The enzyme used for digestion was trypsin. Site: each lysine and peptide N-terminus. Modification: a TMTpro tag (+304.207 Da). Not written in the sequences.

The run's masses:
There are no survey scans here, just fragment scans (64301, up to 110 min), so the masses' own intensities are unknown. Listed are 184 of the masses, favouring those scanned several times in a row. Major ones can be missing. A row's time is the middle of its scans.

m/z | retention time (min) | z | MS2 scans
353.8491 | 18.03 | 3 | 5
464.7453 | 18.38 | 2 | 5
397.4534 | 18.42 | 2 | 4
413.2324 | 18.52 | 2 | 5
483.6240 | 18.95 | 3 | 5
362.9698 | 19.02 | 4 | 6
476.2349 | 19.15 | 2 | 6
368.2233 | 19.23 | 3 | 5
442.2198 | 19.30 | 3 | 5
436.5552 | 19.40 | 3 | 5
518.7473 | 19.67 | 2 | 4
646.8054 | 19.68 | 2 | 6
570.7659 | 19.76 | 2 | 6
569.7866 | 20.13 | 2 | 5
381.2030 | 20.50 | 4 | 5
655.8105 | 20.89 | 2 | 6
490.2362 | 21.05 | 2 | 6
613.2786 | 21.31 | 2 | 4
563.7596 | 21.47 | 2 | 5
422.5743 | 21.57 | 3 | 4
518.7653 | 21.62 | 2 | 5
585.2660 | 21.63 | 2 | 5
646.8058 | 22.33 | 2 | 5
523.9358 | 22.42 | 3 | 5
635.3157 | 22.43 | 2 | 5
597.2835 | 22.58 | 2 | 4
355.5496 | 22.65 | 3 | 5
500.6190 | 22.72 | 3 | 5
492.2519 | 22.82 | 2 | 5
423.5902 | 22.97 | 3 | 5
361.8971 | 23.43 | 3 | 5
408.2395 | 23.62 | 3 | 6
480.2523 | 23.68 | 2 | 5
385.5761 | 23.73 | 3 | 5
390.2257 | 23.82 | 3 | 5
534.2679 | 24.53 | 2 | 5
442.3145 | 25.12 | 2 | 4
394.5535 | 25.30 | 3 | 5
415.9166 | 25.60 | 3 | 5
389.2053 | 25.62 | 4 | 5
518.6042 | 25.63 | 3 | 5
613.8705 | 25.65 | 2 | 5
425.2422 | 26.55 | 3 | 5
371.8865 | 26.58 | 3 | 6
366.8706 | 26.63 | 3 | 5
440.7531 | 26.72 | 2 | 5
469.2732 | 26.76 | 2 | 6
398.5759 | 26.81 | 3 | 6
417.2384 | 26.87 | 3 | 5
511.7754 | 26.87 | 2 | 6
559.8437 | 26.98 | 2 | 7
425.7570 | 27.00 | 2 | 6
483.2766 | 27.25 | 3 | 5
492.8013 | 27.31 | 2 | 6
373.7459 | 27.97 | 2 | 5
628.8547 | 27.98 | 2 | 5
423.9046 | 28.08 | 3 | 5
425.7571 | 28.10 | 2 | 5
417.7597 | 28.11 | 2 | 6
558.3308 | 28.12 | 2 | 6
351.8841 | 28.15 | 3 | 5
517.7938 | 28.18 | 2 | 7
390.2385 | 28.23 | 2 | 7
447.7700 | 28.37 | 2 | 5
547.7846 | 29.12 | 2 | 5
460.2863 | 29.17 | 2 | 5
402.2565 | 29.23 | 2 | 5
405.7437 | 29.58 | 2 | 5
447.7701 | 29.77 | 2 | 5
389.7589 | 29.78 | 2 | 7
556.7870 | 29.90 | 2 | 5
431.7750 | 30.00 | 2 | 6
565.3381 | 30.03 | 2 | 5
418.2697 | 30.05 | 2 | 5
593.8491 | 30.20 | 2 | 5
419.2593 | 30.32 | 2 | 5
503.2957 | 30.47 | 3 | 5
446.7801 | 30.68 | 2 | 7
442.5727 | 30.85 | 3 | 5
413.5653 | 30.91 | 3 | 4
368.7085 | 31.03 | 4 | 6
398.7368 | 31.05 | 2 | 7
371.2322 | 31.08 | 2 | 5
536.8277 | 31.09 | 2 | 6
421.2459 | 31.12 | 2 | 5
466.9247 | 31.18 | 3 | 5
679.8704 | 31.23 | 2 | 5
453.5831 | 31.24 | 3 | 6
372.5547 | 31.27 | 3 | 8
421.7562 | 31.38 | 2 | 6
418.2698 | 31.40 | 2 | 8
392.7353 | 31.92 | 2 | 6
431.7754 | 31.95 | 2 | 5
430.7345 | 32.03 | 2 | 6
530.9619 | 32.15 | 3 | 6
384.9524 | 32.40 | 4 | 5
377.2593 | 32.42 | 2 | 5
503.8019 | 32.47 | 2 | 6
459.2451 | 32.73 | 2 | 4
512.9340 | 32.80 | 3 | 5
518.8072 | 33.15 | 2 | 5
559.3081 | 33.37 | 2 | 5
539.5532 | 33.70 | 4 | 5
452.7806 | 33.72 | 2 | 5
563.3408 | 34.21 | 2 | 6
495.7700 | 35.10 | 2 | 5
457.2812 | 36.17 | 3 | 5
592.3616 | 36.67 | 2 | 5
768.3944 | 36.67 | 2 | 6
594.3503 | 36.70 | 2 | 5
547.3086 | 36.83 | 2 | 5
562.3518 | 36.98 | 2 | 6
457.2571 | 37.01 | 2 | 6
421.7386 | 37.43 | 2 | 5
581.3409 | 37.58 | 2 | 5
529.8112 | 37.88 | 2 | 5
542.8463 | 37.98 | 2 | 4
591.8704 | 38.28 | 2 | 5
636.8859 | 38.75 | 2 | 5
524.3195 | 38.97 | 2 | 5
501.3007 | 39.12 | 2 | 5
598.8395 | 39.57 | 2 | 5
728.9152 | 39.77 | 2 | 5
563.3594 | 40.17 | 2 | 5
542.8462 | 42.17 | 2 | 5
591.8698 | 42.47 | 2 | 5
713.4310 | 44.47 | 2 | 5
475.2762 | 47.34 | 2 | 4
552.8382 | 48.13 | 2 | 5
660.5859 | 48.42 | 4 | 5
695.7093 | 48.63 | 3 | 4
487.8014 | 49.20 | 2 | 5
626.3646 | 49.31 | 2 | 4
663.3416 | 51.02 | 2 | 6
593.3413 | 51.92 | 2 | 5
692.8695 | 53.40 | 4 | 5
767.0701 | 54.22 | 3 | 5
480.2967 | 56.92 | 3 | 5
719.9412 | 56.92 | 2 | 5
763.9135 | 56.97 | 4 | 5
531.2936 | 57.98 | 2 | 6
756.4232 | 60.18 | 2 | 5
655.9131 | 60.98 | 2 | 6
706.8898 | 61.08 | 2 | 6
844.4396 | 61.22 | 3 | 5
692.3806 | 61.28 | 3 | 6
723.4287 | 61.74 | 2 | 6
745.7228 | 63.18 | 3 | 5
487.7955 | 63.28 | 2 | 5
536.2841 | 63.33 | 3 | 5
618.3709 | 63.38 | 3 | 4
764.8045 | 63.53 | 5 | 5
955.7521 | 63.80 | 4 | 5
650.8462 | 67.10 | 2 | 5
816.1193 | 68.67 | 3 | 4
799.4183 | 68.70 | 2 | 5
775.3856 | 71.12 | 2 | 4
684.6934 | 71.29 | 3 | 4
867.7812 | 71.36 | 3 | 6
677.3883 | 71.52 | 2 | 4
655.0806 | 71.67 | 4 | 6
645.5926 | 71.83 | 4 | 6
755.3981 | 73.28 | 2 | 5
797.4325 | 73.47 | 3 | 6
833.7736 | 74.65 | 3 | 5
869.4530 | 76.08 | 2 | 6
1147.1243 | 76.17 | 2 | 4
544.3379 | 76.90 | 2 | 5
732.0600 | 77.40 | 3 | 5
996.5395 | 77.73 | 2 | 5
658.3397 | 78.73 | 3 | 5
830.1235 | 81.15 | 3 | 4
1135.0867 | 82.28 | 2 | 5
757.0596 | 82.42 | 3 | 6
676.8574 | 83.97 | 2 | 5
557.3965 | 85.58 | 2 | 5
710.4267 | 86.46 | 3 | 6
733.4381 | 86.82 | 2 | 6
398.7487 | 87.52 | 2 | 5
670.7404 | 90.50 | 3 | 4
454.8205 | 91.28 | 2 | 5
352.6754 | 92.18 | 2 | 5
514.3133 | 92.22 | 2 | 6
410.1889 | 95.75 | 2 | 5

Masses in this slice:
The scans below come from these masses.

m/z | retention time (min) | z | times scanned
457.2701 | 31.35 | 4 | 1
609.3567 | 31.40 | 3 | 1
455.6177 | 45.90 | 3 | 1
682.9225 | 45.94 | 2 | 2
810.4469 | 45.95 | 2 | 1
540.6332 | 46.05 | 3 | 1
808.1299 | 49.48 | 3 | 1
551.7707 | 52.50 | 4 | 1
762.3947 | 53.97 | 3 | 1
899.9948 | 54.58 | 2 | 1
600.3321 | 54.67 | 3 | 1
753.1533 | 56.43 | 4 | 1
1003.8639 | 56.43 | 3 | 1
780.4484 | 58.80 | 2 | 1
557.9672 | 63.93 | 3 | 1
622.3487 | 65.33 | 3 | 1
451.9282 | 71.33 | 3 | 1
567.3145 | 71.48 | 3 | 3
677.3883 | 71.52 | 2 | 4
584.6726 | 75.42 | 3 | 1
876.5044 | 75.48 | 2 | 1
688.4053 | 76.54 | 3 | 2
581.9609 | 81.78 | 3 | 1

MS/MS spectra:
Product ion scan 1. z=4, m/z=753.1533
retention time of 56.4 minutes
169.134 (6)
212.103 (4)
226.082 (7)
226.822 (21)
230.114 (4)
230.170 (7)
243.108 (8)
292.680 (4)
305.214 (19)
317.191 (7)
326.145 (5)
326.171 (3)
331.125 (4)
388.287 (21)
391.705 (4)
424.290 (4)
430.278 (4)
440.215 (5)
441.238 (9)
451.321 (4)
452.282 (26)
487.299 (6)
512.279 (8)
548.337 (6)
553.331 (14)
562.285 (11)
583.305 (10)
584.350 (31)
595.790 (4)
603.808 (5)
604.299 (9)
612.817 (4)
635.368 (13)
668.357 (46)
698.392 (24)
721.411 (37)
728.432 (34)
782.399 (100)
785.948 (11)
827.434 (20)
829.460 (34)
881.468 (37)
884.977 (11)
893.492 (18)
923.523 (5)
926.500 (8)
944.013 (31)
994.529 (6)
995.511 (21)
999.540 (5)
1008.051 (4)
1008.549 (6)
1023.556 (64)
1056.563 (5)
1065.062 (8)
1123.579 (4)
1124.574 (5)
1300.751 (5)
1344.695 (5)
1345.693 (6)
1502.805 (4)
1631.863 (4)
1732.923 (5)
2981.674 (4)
Fragment ions:
212.10	NP internal
230.11	QT internal
243.11	NQ internal
292.68	y6^2+
305.21	intact tag
317.19	y3
326.17	PVE internal
331.13	TDN internal
424.29	a1
430.28	y4
440.22	PVEN internal
452.28	b1
487.30	y5
512.28	y10^2+
548.34	DK internal
553.33	b2
584.35	y6
635.37	SDK internal
668.36	b3
698.39	y7
728.43	y11^2+
782.40	b4
785.95	y12^2+
827.43	y8
829.46	y13^2+
881.47	b5
884.98	y14-NH3^2+
893.49	y14^2+
926.50	y9
944.01	y15^2+
995.51	b6
999.54	y16-NH3^2+
1008.05	y16^2+
1008.55	y16^2+ 13C
1023.56	y10
1056.56	y17-NH3^2+
1065.06	y17^2+
1123.58	b7
1124.57	b7 13C
Peptide candidates:
1. FTDNVNQTQSDKPVENPGIAAR (near certain)

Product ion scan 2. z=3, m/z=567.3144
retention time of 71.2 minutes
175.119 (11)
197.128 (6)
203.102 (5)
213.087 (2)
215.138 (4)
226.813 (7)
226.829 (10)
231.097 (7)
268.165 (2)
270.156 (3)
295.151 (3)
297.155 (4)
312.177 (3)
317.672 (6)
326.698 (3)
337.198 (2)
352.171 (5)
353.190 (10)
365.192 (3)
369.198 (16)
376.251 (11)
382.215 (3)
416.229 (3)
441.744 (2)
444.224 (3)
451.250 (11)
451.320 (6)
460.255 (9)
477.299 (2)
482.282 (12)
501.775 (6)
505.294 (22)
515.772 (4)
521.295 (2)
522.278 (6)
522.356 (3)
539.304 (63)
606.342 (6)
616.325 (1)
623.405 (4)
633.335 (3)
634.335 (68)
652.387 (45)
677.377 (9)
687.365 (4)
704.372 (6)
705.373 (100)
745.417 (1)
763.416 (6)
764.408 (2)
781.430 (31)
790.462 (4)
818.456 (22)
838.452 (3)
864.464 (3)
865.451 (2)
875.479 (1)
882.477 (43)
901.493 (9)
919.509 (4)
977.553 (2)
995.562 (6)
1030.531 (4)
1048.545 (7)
Fragment ions:
175.12	y1
197.13	LT-H2O internal
203.10	TE-CO internal
213.09	TE-H2O internal
215.14	LT internal
231.10	TE internal
270.16	y5^2+
295.15	y2-NH3
312.18	y2
326.70	y6^2+
352.17	y3-NH3
365.19	GLGH internal
369.20	y3
376.25	b1
382.22	y7-H2O^2+
441.74	y8^2+
477.30	a2
482.28	y4
505.29	b2
522.28	y5-NH3
539.30	y5
606.34	a3
616.33	b3-H2O
634.34	b3
652.39	y6
677.38	a4
687.37	b4-H2O
705.37	b4
763.42	b12^2+
764.41	y7-NH3
781.43	y7
790.46	a5
818.46	b5
864.46	y8-H2O
865.45	y8-NH3
882.48	y8
901.49	b6-H2O
919.51	b6
977.55	y9-H2O
995.56	y9
1030.53	b7-H2O
1048.55	b7
Peptide candidates:
1. AEEALTELGLGHR (near certain)

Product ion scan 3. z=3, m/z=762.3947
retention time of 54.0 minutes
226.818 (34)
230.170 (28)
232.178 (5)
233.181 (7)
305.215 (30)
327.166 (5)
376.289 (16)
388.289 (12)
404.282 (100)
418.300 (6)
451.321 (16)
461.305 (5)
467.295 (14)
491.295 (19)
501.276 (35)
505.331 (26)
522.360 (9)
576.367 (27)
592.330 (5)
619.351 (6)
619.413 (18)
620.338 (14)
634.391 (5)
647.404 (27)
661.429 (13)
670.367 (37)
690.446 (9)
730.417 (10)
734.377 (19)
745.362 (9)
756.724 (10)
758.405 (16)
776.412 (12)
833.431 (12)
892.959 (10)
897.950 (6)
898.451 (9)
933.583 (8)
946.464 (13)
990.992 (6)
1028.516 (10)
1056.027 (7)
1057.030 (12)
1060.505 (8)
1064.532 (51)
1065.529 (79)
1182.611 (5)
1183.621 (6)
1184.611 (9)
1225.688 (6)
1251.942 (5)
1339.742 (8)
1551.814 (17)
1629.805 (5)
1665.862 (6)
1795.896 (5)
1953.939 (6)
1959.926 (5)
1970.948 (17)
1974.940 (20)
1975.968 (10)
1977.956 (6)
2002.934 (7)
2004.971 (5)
Fragment ions:
305.22	intact tag
327.17	PQT internal
467.30	y5^2+
491.30	b1
501.28	y4
620.34	b2
670.37	y8^2+
734.38	b3
756.72	parent-NH3^3+
776.41	y10^2+
833.43	y11^2+
892.96	b9^2+
897.95	y12^2+
898.45	y12^2+ 13C
933.58	y5
946.46	b5
1056.03	b12^2+
1060.51	b6
1225.69	y7
1339.74	y8
1551.81	y10
1665.86	y11
Peptide candidates:
1. WENPDNYEKPQTR (near certain)

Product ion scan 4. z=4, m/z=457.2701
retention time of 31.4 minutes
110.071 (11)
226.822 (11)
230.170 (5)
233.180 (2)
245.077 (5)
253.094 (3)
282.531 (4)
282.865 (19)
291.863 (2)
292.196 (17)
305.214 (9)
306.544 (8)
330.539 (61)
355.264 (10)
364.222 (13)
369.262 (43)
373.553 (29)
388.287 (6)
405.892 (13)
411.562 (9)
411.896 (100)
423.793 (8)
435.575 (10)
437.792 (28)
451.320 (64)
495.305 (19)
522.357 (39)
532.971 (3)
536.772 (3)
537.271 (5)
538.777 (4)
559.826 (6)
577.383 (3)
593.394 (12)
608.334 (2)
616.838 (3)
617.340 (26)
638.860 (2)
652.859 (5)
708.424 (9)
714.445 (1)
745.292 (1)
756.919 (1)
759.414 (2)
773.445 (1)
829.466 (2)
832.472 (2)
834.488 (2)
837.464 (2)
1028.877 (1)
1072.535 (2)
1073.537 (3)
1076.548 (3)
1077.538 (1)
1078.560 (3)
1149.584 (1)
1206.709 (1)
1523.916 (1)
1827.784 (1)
Fragment ions:
110.07	immonium H
245.08	DE internal
253.09	HD internal
292.20	b2^3+
305.21	intact tag
330.54	b3^3+
369.26	b1^2+
373.55	b4^3+
411.90	b5^3+
435.58	b6^3+
437.79	b2^2+
451.32	y1
495.31	b3^2+
522.36	y2
559.83	b4^2+
593.39	y3
608.33	b5-H2O^2+
617.34	b5^2+
652.86	b6^2+
708.42	y4
837.46	y5
Peptide candidates:
1. KHDEDAAK (near certain)

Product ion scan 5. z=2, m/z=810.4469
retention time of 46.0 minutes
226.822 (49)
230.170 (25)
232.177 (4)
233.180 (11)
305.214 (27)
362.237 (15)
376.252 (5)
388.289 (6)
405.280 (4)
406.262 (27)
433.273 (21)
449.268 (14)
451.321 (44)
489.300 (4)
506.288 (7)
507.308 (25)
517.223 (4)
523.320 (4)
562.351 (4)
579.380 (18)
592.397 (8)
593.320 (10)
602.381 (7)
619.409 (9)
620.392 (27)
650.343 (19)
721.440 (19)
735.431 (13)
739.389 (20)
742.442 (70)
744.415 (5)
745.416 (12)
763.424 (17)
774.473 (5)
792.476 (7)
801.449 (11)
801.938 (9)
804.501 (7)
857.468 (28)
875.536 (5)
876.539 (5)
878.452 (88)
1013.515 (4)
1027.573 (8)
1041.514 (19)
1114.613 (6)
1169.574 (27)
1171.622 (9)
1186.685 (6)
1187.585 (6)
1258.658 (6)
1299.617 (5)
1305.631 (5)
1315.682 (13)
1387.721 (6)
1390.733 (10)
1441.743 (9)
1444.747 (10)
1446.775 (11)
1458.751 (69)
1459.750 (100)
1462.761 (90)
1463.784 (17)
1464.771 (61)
Fragment ions:
305.21	intact tag
362.24	b1
449.27	b2
451.32	y1
506.29	b3
562.35	y2-NH3
579.38	y2
593.32	b4
650.34	b5
735.43	a6
742.44	y3
745.42	b6-H2O
763.42	b6
801.45	parent-H2O^2+
801.94	parent-NH3^2+
857.47	y4
878.45	b7
1013.52	a8
1027.57	y6
1041.51	b8
1114.61	y7
1169.57	b9
1171.62	y8
1258.66	y9
Peptide candidates:
1. GSGSGIDYQK (near certain)

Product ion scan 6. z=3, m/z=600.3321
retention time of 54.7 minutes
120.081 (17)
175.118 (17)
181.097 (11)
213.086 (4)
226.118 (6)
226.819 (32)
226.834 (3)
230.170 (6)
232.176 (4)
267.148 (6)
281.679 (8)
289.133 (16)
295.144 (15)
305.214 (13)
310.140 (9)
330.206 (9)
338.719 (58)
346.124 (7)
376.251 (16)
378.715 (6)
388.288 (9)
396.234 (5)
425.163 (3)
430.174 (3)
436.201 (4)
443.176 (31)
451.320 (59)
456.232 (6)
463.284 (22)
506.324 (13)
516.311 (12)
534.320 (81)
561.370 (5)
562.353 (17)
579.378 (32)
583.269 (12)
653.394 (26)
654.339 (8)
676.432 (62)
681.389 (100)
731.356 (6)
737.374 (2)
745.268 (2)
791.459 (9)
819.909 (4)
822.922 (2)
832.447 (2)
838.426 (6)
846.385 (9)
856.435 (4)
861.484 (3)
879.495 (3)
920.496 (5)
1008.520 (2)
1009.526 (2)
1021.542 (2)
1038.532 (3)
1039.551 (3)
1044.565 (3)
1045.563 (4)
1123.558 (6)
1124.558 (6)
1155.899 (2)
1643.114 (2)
Fragment ions:
120.08	immonium F
213.09	DP internal
226.12	PQ internal
281.68	y2-NH3^2+
305.21	intact tag
330.21	y3-NH3^2+
338.72	y3^2+
346.12	TED internal
376.25	b1
396.23	y4^2+
443.18	PTED internal
451.32	y1
463.28	b2
506.32	a3
516.31	b3-H2O
534.32	b3
561.37	y2-H2O
562.35	y2-NH3
579.38	y2
653.39	a4
676.43	y3
681.39	b4
791.46	y4
861.48	b6-H2O
879.50	b6
920.50	y5
1021.54	y6
1123.56	b8
1124.56	b8 13C
Peptide candidates:
1. ASAFPTEDPQK (near certain)

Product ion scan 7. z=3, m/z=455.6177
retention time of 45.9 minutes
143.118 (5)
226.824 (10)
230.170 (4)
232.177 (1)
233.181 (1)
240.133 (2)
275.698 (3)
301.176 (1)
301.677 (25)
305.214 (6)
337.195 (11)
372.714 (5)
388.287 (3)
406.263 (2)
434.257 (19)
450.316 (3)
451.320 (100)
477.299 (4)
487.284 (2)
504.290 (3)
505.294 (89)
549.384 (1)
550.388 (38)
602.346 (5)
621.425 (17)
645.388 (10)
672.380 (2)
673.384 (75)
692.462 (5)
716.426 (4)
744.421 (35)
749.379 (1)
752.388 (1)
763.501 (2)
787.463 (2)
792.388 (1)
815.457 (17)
Fragment ions:
240.13	APA internal
275.70	y2^2+
305.21	intact tag
406.26	a1
434.26	b1
451.32	y1
477.30	a2
487.28	b2-H2O
505.29	b2
550.39	y2
602.35	b3
621.43	y3
645.39	a4
673.38	b4
692.46	y4
716.43	a5
744.42	b5
763.50	y5
787.46	a6
815.46	b6
Peptide candidates:
1. EAPAAAVK (near certain)

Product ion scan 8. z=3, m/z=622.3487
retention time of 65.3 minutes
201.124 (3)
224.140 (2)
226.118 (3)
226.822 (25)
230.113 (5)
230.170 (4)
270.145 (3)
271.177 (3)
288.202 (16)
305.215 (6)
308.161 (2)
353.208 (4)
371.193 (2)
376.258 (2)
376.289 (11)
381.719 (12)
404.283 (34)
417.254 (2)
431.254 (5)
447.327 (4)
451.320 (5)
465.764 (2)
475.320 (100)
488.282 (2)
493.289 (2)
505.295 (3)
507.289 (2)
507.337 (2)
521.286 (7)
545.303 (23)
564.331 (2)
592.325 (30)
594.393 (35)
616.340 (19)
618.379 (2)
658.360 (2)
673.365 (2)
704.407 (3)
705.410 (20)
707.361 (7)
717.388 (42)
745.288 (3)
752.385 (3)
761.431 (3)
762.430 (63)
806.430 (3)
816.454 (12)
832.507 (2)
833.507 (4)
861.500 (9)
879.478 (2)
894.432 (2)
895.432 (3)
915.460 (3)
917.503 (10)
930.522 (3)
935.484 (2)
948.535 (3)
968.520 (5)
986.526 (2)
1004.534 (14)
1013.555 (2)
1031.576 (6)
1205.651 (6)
Fragment ions:
201.12	TV internal
230.11	TAG internal
271.18	y2-NH3
288.20	y2
305.22	intact tag
371.19	EALG internal
488.28	y4
493.29	a2
521.29	b2
545.30	y5
564.33	a3
592.33	b3
616.34	y6
705.41	b4
717.39	y7
762.43	b5
816.45	y8
833.51	a6
861.50	b6
917.50	y9
930.52	b7-H2O
948.54	b7
986.53	y10-H2O
1004.53	y10
1031.58	b8-H2O
Peptide candidates:
1. SEALGVSTVTAGAELR (near certain)

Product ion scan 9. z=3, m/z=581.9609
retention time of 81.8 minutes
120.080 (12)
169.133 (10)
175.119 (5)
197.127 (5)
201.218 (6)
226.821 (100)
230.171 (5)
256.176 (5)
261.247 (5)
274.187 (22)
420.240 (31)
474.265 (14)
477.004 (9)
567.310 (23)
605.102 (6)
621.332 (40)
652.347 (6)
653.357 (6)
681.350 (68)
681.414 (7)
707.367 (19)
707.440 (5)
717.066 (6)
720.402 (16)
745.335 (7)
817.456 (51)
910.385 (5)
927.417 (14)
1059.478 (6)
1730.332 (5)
Fragment ions:
120.08	immonium F
169.13	PV-CO internal
175.12	y1
197.13	PV internal
256.18	y2-H2O
274.19	y2
420.24	b1
474.27	y4
567.31	b2
621.33	y5
653.36	a3
681.35	b3
720.40	y6
817.46	y7
910.39	b5-NH3
927.42	b5
Peptide candidates:
1. DFNMDPVFAEVR (near certain)

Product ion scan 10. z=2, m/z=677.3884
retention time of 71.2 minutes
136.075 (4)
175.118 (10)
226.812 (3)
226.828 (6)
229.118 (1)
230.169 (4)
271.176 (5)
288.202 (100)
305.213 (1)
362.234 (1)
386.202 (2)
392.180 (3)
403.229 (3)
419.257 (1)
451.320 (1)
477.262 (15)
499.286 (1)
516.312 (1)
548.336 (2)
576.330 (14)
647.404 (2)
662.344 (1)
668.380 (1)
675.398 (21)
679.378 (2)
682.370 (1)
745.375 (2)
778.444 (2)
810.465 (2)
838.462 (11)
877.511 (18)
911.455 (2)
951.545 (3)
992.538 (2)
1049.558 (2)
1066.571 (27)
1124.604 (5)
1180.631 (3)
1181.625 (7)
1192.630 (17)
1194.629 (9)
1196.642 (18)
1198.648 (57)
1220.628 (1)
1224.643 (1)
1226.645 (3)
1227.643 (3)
Fragment ions:
136.08	immonium Y
175.12	y1
229.12	LD internal
271.18	y2-NH3
288.20	y2
305.21	intact tag
362.23	b1
386.20	y3-NH3
392.18	YLD internal
403.23	y3
477.26	b2
499.29	y4-NH3
516.31	y4
548.34	a3
576.33	b3
647.40	a4
662.34	y5-NH3
668.38	parent-H2O^2+
675.40	b4
679.38	y5
778.44	y6
810.47	a5
838.46	b5
877.51	y7
951.55	b6
992.54	y8
1066.57	b7
Peptide candidates:
1. GDVVYLDLR (near certain)

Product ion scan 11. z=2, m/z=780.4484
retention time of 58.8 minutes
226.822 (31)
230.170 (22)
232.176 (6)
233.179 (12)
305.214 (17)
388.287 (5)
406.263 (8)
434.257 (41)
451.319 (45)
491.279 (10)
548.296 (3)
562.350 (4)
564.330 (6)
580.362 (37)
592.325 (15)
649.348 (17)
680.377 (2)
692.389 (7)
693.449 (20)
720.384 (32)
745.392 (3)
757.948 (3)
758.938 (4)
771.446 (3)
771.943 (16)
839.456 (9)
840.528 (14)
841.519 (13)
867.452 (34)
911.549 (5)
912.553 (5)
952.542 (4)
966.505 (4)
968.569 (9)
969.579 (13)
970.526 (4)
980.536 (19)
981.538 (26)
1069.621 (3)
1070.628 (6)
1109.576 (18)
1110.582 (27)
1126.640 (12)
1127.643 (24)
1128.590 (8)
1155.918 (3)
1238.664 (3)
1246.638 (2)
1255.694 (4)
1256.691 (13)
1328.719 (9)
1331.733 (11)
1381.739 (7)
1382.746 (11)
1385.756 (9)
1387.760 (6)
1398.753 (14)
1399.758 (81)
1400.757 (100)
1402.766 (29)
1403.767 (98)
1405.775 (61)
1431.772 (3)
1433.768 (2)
Fragment ions:
305.21	intact tag
406.26	a1
434.26	b1
451.32	y1
491.28	b2
562.35	y2-H2O
564.33	a3
580.36	y2
592.33	b3
649.35	b4
692.39	a5
693.45	y3
720.38	b5
771.45	parent-H2O^2+
771.94	parent-NH3^2+
839.46	a6
867.45	b6
911.55	y5
912.55	y5 13C
952.54	a7
968.57	y6
980.54	b7
1069.62	y7
1109.58	b8
1126.64	y8
Peptide candidates:
1. EGTGAFIEK (near certain)

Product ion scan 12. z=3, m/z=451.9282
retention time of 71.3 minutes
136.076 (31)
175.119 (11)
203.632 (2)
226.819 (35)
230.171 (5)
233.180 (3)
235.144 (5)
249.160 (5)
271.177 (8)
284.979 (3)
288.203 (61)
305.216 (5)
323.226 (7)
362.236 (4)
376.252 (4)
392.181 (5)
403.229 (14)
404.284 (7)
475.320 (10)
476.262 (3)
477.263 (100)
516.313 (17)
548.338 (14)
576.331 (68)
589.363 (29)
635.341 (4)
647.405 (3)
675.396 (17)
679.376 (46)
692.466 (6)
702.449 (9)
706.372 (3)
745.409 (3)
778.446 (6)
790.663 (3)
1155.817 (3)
Same neutral mass as scan 10, in a different charge state and at about the same time. Recurring here: scan 10's b3, b4, y1, y2, y3, y4, y5 and y6.
Fragment ions:
136.08	immonium Y
175.12	y1
271.18	y2-NH3
288.20	y2
305.22	intact tag
362.24	b1
392.18	YLD internal
403.23	y3
477.26	b2
516.31	y4
548.34	a3
576.33	b3
647.41	a4
675.40	b4
679.38	y5
778.45	y6
Peptide candidates:
1. GDVVYLDLR (near certain)

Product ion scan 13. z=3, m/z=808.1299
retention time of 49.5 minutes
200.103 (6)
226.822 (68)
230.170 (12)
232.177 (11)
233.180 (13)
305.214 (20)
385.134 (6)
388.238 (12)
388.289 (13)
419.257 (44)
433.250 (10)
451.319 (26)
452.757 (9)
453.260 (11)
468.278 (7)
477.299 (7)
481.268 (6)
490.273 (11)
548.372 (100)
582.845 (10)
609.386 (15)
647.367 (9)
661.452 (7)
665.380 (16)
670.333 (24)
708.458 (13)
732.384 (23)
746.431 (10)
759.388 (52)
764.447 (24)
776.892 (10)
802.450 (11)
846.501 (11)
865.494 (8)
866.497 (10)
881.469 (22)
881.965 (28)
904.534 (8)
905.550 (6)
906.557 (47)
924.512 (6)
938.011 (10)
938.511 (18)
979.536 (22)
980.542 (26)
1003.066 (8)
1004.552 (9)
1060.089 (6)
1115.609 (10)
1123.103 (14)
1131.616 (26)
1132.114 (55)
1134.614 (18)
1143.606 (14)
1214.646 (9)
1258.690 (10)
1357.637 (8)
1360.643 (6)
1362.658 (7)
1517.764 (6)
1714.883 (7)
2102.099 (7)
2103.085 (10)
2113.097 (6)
Fragment ions:
305.21	intact tag
419.26	b1
451.32	y1
548.37	y2
582.85	b5^2+
661.45	y3
732.38	b4
746.43	PTDK internal
802.45	parent-NH3^3+
881.47	b10^2+
881.97	b10^2+ 13C
904.53	y5
938.01	b11^2+
938.51	b11^2+ 13C
1258.69	y8
Peptide candidates:
1. NPTDKPEQENIPK (near certain)

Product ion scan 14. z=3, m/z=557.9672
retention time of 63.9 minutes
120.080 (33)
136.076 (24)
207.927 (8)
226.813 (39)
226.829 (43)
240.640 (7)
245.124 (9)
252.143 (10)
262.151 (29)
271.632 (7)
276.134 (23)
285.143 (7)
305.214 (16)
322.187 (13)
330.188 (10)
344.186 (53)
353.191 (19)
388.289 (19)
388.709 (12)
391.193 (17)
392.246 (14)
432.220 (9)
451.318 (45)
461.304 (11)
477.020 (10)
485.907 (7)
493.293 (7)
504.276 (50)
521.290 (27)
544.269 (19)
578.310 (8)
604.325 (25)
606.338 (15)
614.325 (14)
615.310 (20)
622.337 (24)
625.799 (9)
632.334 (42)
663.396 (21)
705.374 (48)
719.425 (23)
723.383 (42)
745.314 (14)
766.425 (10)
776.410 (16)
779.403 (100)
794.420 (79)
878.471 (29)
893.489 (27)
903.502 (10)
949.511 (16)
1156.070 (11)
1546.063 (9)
Fragment ions:
120.08	immonium F
245.12	y2-NH3
262.15	y2
276.13	FQ internal
305.21	intact tag
391.19	y3
392.25	b1
493.29	a2
504.28	y4
521.29	b2
604.33	b3-H2O
614.33	y5-H2O
615.31	y5-NH3
622.34	b3
632.33	y5
705.37	b4-H2O
723.38	b4
766.43	a5
776.41	b5-H2O
779.40	y6
794.42	b5
878.47	y7
893.49	b6
949.51	y8
Peptide candidates:
1. SETTAVFQLESR (near certain)

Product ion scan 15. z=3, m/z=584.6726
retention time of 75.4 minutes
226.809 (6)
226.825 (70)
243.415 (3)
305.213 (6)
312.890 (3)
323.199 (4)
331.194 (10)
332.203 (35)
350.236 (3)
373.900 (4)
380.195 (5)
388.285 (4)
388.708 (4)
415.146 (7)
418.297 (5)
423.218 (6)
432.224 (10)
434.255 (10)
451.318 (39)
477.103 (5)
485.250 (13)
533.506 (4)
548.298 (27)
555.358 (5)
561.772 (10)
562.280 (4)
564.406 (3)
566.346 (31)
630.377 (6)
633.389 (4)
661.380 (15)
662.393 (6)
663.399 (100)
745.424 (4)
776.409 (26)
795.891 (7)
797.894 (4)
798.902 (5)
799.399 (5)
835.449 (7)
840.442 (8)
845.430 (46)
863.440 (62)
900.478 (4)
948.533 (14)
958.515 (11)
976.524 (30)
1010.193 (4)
Fragment ions:
305.21	intact tag
323.20	y3-H2O^2+
332.20	y3^2+
434.26	b1
451.32	y1
548.30	b2
566.35	y2
633.39	a3
661.38	b3
663.40	y3
776.41	b4
835.45	a5
845.43	b5-H2O
863.44	b5
948.53	a6
958.52	b6-H2O
976.52	b6
Peptide candidates:
1. ENLDSLIPDK (near certain)

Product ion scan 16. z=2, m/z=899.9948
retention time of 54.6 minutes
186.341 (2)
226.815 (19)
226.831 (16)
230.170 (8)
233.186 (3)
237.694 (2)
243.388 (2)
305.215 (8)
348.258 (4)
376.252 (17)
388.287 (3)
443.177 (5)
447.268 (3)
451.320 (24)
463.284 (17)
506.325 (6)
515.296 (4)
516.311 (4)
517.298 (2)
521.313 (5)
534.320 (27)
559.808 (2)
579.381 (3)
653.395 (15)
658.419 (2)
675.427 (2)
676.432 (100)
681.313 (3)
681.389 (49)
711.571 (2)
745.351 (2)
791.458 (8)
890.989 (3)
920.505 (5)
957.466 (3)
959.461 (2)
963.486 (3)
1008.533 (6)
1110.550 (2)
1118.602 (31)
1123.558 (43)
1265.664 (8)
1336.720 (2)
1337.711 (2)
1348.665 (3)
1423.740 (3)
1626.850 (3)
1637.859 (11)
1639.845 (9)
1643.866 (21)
Same neutral mass as scan 6, at another charge and at about the same time. Recurring here: that scan's b3, b4, b8, y1, y2, y3, y4 and y5.
Fragment ions:
305.22	intact tag
348.26	a1
376.25	b1
443.18	PTED internal
451.32	y1
463.28	b2
506.33	a3
516.31	b3-H2O
534.32	b3
559.81	y7^2+
579.38	y2
653.40	a4
658.42	y3-H2O
676.43	y3
681.39	b4
791.46	y4
890.99	parent-H2O^2+
920.51	y5
1008.53	b7
1118.60	y7
1123.56	b8
1265.66	y8
1348.67	b10
1423.74	y10
Peptide candidates:
1. ASAFPTEDPQK (near certain)

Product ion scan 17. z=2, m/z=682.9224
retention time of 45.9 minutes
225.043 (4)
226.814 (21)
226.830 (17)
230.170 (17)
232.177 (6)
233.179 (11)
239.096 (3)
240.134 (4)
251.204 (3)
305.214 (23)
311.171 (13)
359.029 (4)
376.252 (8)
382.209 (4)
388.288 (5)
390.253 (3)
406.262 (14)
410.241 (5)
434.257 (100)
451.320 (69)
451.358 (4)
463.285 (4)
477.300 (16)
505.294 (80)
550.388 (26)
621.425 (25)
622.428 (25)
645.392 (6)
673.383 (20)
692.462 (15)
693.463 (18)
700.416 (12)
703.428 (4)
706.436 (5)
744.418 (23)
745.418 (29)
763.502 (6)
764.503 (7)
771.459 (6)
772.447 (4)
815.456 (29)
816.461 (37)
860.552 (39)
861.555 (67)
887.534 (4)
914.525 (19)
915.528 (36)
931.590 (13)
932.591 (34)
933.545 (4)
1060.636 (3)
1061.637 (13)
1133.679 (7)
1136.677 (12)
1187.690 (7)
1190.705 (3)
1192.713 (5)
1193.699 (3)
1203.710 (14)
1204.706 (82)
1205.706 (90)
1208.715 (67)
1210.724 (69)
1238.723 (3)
The same neutral mass as scan 7, at another charge and at about the same time. Recurring here: that scan's b4, b5, b6, y1, y2, y3, y4 and y5.
Fragment ions:
240.13	APA internal
305.21	intact tag
311.17	APAA internal
406.26	a1
410.24	PAAAV internal
434.26	b1
451.32	y1
477.30	a2
505.29	b2
550.39	y2
621.43	y3
645.39	a4
673.38	b4
692.46	y4
744.42	b5
763.50	y5
815.46	b6
860.55	y6
914.53	b7
931.59	y7
Peptide candidates:
1. EAPAAAVK (near certain)

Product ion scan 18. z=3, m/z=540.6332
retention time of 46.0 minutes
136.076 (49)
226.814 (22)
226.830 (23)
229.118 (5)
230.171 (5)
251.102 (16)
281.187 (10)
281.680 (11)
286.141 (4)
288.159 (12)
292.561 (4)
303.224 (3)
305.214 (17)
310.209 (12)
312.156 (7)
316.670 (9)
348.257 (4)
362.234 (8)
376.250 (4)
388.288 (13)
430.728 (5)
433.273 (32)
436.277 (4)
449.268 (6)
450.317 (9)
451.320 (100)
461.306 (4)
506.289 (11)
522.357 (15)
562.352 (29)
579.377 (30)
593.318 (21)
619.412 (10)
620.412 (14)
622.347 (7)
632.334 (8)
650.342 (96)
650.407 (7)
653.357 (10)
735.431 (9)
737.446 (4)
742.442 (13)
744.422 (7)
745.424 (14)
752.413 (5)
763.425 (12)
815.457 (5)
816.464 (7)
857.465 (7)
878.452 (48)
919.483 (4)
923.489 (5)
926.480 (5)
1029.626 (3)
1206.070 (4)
The same neutral mass as scan 5, in a different charge state and at about the same time. Shared peaks include scan 5's b4, b5, b6, b7, y1, y2, y3 and y4.
Fragment ions:
136.08	immonium Y
229.12	ID internal
281.68	y2-NH3^2+
286.14	GID internal
305.21	intact tag
362.23	b1
449.27	b2
451.32	y1
506.29	b3
562.35	y2-NH3
579.38	y2
593.32	b4
622.35	a5
632.33	b5-H2O
650.34	b5
735.43	a6
742.44	y3
763.43	b6
857.47	y4
878.45	b7
Peptide candidates:
1. GSGSGIDYQK (near certain)

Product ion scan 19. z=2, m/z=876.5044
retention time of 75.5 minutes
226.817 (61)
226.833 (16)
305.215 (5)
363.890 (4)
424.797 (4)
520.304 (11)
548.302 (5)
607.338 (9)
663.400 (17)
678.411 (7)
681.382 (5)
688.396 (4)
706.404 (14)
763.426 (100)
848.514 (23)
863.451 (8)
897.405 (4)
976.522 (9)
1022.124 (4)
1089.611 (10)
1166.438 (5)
The same neutral mass as scan 15, in a different charge state and at about the same time. Recurring here: scan 15's b2, b5, b6 and y3.
Fragment ions:
305.22	intact tag
520.30	a2
548.30	b2
663.40	y3
863.45	b5
976.52	b6
1089.61	b7
Peptide candidates:
1. ENLDSLIPDK (very likely)

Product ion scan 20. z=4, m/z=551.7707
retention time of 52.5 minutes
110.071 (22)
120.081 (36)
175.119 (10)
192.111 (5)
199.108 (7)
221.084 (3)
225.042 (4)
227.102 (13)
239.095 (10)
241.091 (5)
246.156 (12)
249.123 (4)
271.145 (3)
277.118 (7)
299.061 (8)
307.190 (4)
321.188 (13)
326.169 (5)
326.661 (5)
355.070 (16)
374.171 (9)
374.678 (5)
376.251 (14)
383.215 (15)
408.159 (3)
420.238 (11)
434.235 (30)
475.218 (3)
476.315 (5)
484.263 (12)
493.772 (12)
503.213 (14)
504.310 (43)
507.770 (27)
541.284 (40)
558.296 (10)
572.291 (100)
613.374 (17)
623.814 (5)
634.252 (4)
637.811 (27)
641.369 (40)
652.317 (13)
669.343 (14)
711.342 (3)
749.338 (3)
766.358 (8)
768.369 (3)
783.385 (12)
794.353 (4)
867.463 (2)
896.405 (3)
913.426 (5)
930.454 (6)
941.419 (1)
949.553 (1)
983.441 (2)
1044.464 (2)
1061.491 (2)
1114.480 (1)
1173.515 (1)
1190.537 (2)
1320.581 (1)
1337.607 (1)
Fragment ions:
110.07	immonium H
120.08	immonium F
175.12	y1
192.11	y3^2+
199.11	PE-CO internal
227.10	PE internal
246.16	y2
249.12	EF-CO internal
271.15	y5^2+
277.12	EF internal
321.19	b3^2+
326.17	y6-H2O^2+
326.66	y6-NH3^2+
374.17	PEF internal
376.25	b1
383.22	y3
408.16	FEM internal
434.24	b5^2+
476.32	a2
484.26	y4
503.21	PEFE internal
504.31	b2
507.77	b6^2+
541.28	y5
572.29	b7^2+
613.37	a3
634.25	PEFEM internal
637.81	b8^2+
641.37	b3
652.32	y6-NH3
669.34	y6
711.34	b9^2+
766.36	y7-NH3
768.37	b10^2+
783.39	y7
867.46	b5
913.43	y8-NH3
930.45	y8
1044.46	y9-NH3
1061.49	y9
1173.52	y10-NH3
1190.54	y10
1320.58	y11-NH3
1337.61	y11
Peptide candidates:
1. AQHPEFEMFNQGTHAR (near certain)

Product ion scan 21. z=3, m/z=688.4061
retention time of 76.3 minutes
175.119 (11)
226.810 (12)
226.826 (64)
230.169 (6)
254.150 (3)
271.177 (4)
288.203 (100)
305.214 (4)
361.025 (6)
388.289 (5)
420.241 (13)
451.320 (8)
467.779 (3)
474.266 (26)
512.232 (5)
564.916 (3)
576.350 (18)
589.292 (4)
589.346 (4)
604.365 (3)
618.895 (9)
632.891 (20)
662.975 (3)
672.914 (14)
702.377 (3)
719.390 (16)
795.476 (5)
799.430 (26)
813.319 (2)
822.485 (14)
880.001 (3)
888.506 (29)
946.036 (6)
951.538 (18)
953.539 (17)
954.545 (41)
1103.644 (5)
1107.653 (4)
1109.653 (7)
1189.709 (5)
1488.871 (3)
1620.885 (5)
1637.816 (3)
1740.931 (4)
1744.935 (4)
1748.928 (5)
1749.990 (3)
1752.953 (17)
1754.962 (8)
Fragment ions: none
Peptide candidates: unidentified

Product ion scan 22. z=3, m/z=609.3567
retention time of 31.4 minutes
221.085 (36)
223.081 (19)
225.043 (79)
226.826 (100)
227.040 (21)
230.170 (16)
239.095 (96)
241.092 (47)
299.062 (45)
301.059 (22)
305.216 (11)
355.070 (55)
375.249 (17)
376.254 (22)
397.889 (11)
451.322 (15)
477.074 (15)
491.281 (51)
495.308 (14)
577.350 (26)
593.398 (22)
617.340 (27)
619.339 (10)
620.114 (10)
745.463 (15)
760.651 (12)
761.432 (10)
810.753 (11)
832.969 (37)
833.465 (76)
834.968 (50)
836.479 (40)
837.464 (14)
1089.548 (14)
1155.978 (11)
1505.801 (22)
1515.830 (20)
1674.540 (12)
The same neutral mass as scan 4, at another charge and at about the same time. The peaks in common include scan 4's b3^2+, b5^2+, y1, y3 and y5.
Fragment ions:
305.22	intact tag
451.32	y1
495.31	b3^2+
593.40	y3
617.34	b5^2+
837.46	y5
1089.55	y7
Peptide candidates:
1. KHDEDAAK (very likely)

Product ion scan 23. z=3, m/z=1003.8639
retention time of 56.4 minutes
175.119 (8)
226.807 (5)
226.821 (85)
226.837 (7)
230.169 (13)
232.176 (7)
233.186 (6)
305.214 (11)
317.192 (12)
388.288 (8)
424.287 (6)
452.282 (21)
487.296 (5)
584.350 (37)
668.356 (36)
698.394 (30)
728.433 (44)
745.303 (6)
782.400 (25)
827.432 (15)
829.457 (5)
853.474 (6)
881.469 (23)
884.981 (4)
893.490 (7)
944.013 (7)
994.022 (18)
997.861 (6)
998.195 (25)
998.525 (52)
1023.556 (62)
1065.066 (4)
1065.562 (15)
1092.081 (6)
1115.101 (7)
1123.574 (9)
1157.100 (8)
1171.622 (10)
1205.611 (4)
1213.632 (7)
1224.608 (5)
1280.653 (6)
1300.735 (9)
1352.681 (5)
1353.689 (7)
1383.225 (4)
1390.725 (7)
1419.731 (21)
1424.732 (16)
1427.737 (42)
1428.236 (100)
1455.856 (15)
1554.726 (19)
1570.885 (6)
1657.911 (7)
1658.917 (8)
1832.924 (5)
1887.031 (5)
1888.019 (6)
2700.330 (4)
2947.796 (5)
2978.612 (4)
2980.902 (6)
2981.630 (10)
The same neutral mass as scan 1, in a different charge state and at about the same time. Shared peaks include scan 1's y7, y8, y10, y11^2+, y13^2+, y14^2+, y15^2+ and y17^2+.
Fragment ions:
175.12	y1
305.21	intact tag
317.19	y3
424.29	a1
452.28	b1
487.30	y5
584.35	y6
668.36	b3
698.39	y7
728.43	y11^2+
782.40	b4
827.43	y8
829.46	y13^2+
853.47	a5
881.47	b5
884.98	y14-NH3^2+
893.49	y14^2+
944.01	y15^2+
994.02	b12^2+
997.86	parent-H2O^3+
998.20	parent-NH3^3+
998.53	parent-NH3^3+ 13C
1023.56	y10
1065.07	y17^2+
1092.08	b14^2+
1123.57	b7
1171.62	y19^2+
1213.63	b16^2+
1224.61	b8
1352.68	b9
1353.69	b9 13C
1455.86	y11
1554.73	b11
1570.89	y12
1657.91	y13
1658.92	y13 13C
1887.03	y15
Peptide candidates:
1. FTDNVNQTQSDKPVENPGIAAR (near certain)

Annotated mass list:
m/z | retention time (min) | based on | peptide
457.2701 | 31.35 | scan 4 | KHDEDAAK
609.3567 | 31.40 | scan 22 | KHDEDAAK
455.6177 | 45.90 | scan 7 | EAPAAAVK
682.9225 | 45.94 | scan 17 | EAPAAAVK
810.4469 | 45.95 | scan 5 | GSGSGIDYQK
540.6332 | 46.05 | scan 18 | GSGSGIDYQK
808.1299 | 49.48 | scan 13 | NPTDKPEQENIPK
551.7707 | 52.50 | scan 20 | AQHPEFEMFNQGTHAR
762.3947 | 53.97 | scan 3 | WENPDNYEKPQTR
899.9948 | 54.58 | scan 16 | ASAFPTEDPQK
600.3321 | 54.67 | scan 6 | ASAFPTEDPQK
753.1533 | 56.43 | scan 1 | FTDNVNQTQSDKPVENPGIAAR
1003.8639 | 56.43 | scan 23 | FTDNVNQTQSDKPVENPGIAAR
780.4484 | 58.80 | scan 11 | EGTGAFIEK
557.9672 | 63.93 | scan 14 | SETTAVFQLESR
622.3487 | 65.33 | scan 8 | SEALGVSTVTAGAELR
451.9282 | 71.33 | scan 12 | GDVVYLDLR
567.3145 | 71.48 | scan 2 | AEEALTELGLGHR
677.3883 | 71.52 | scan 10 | GDVVYLDLR
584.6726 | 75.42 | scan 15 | ENLDSLIPDK
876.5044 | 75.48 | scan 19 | ENLDSLIPDK
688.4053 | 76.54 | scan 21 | unlabelled
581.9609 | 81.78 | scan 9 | DFNMDPVFAEVR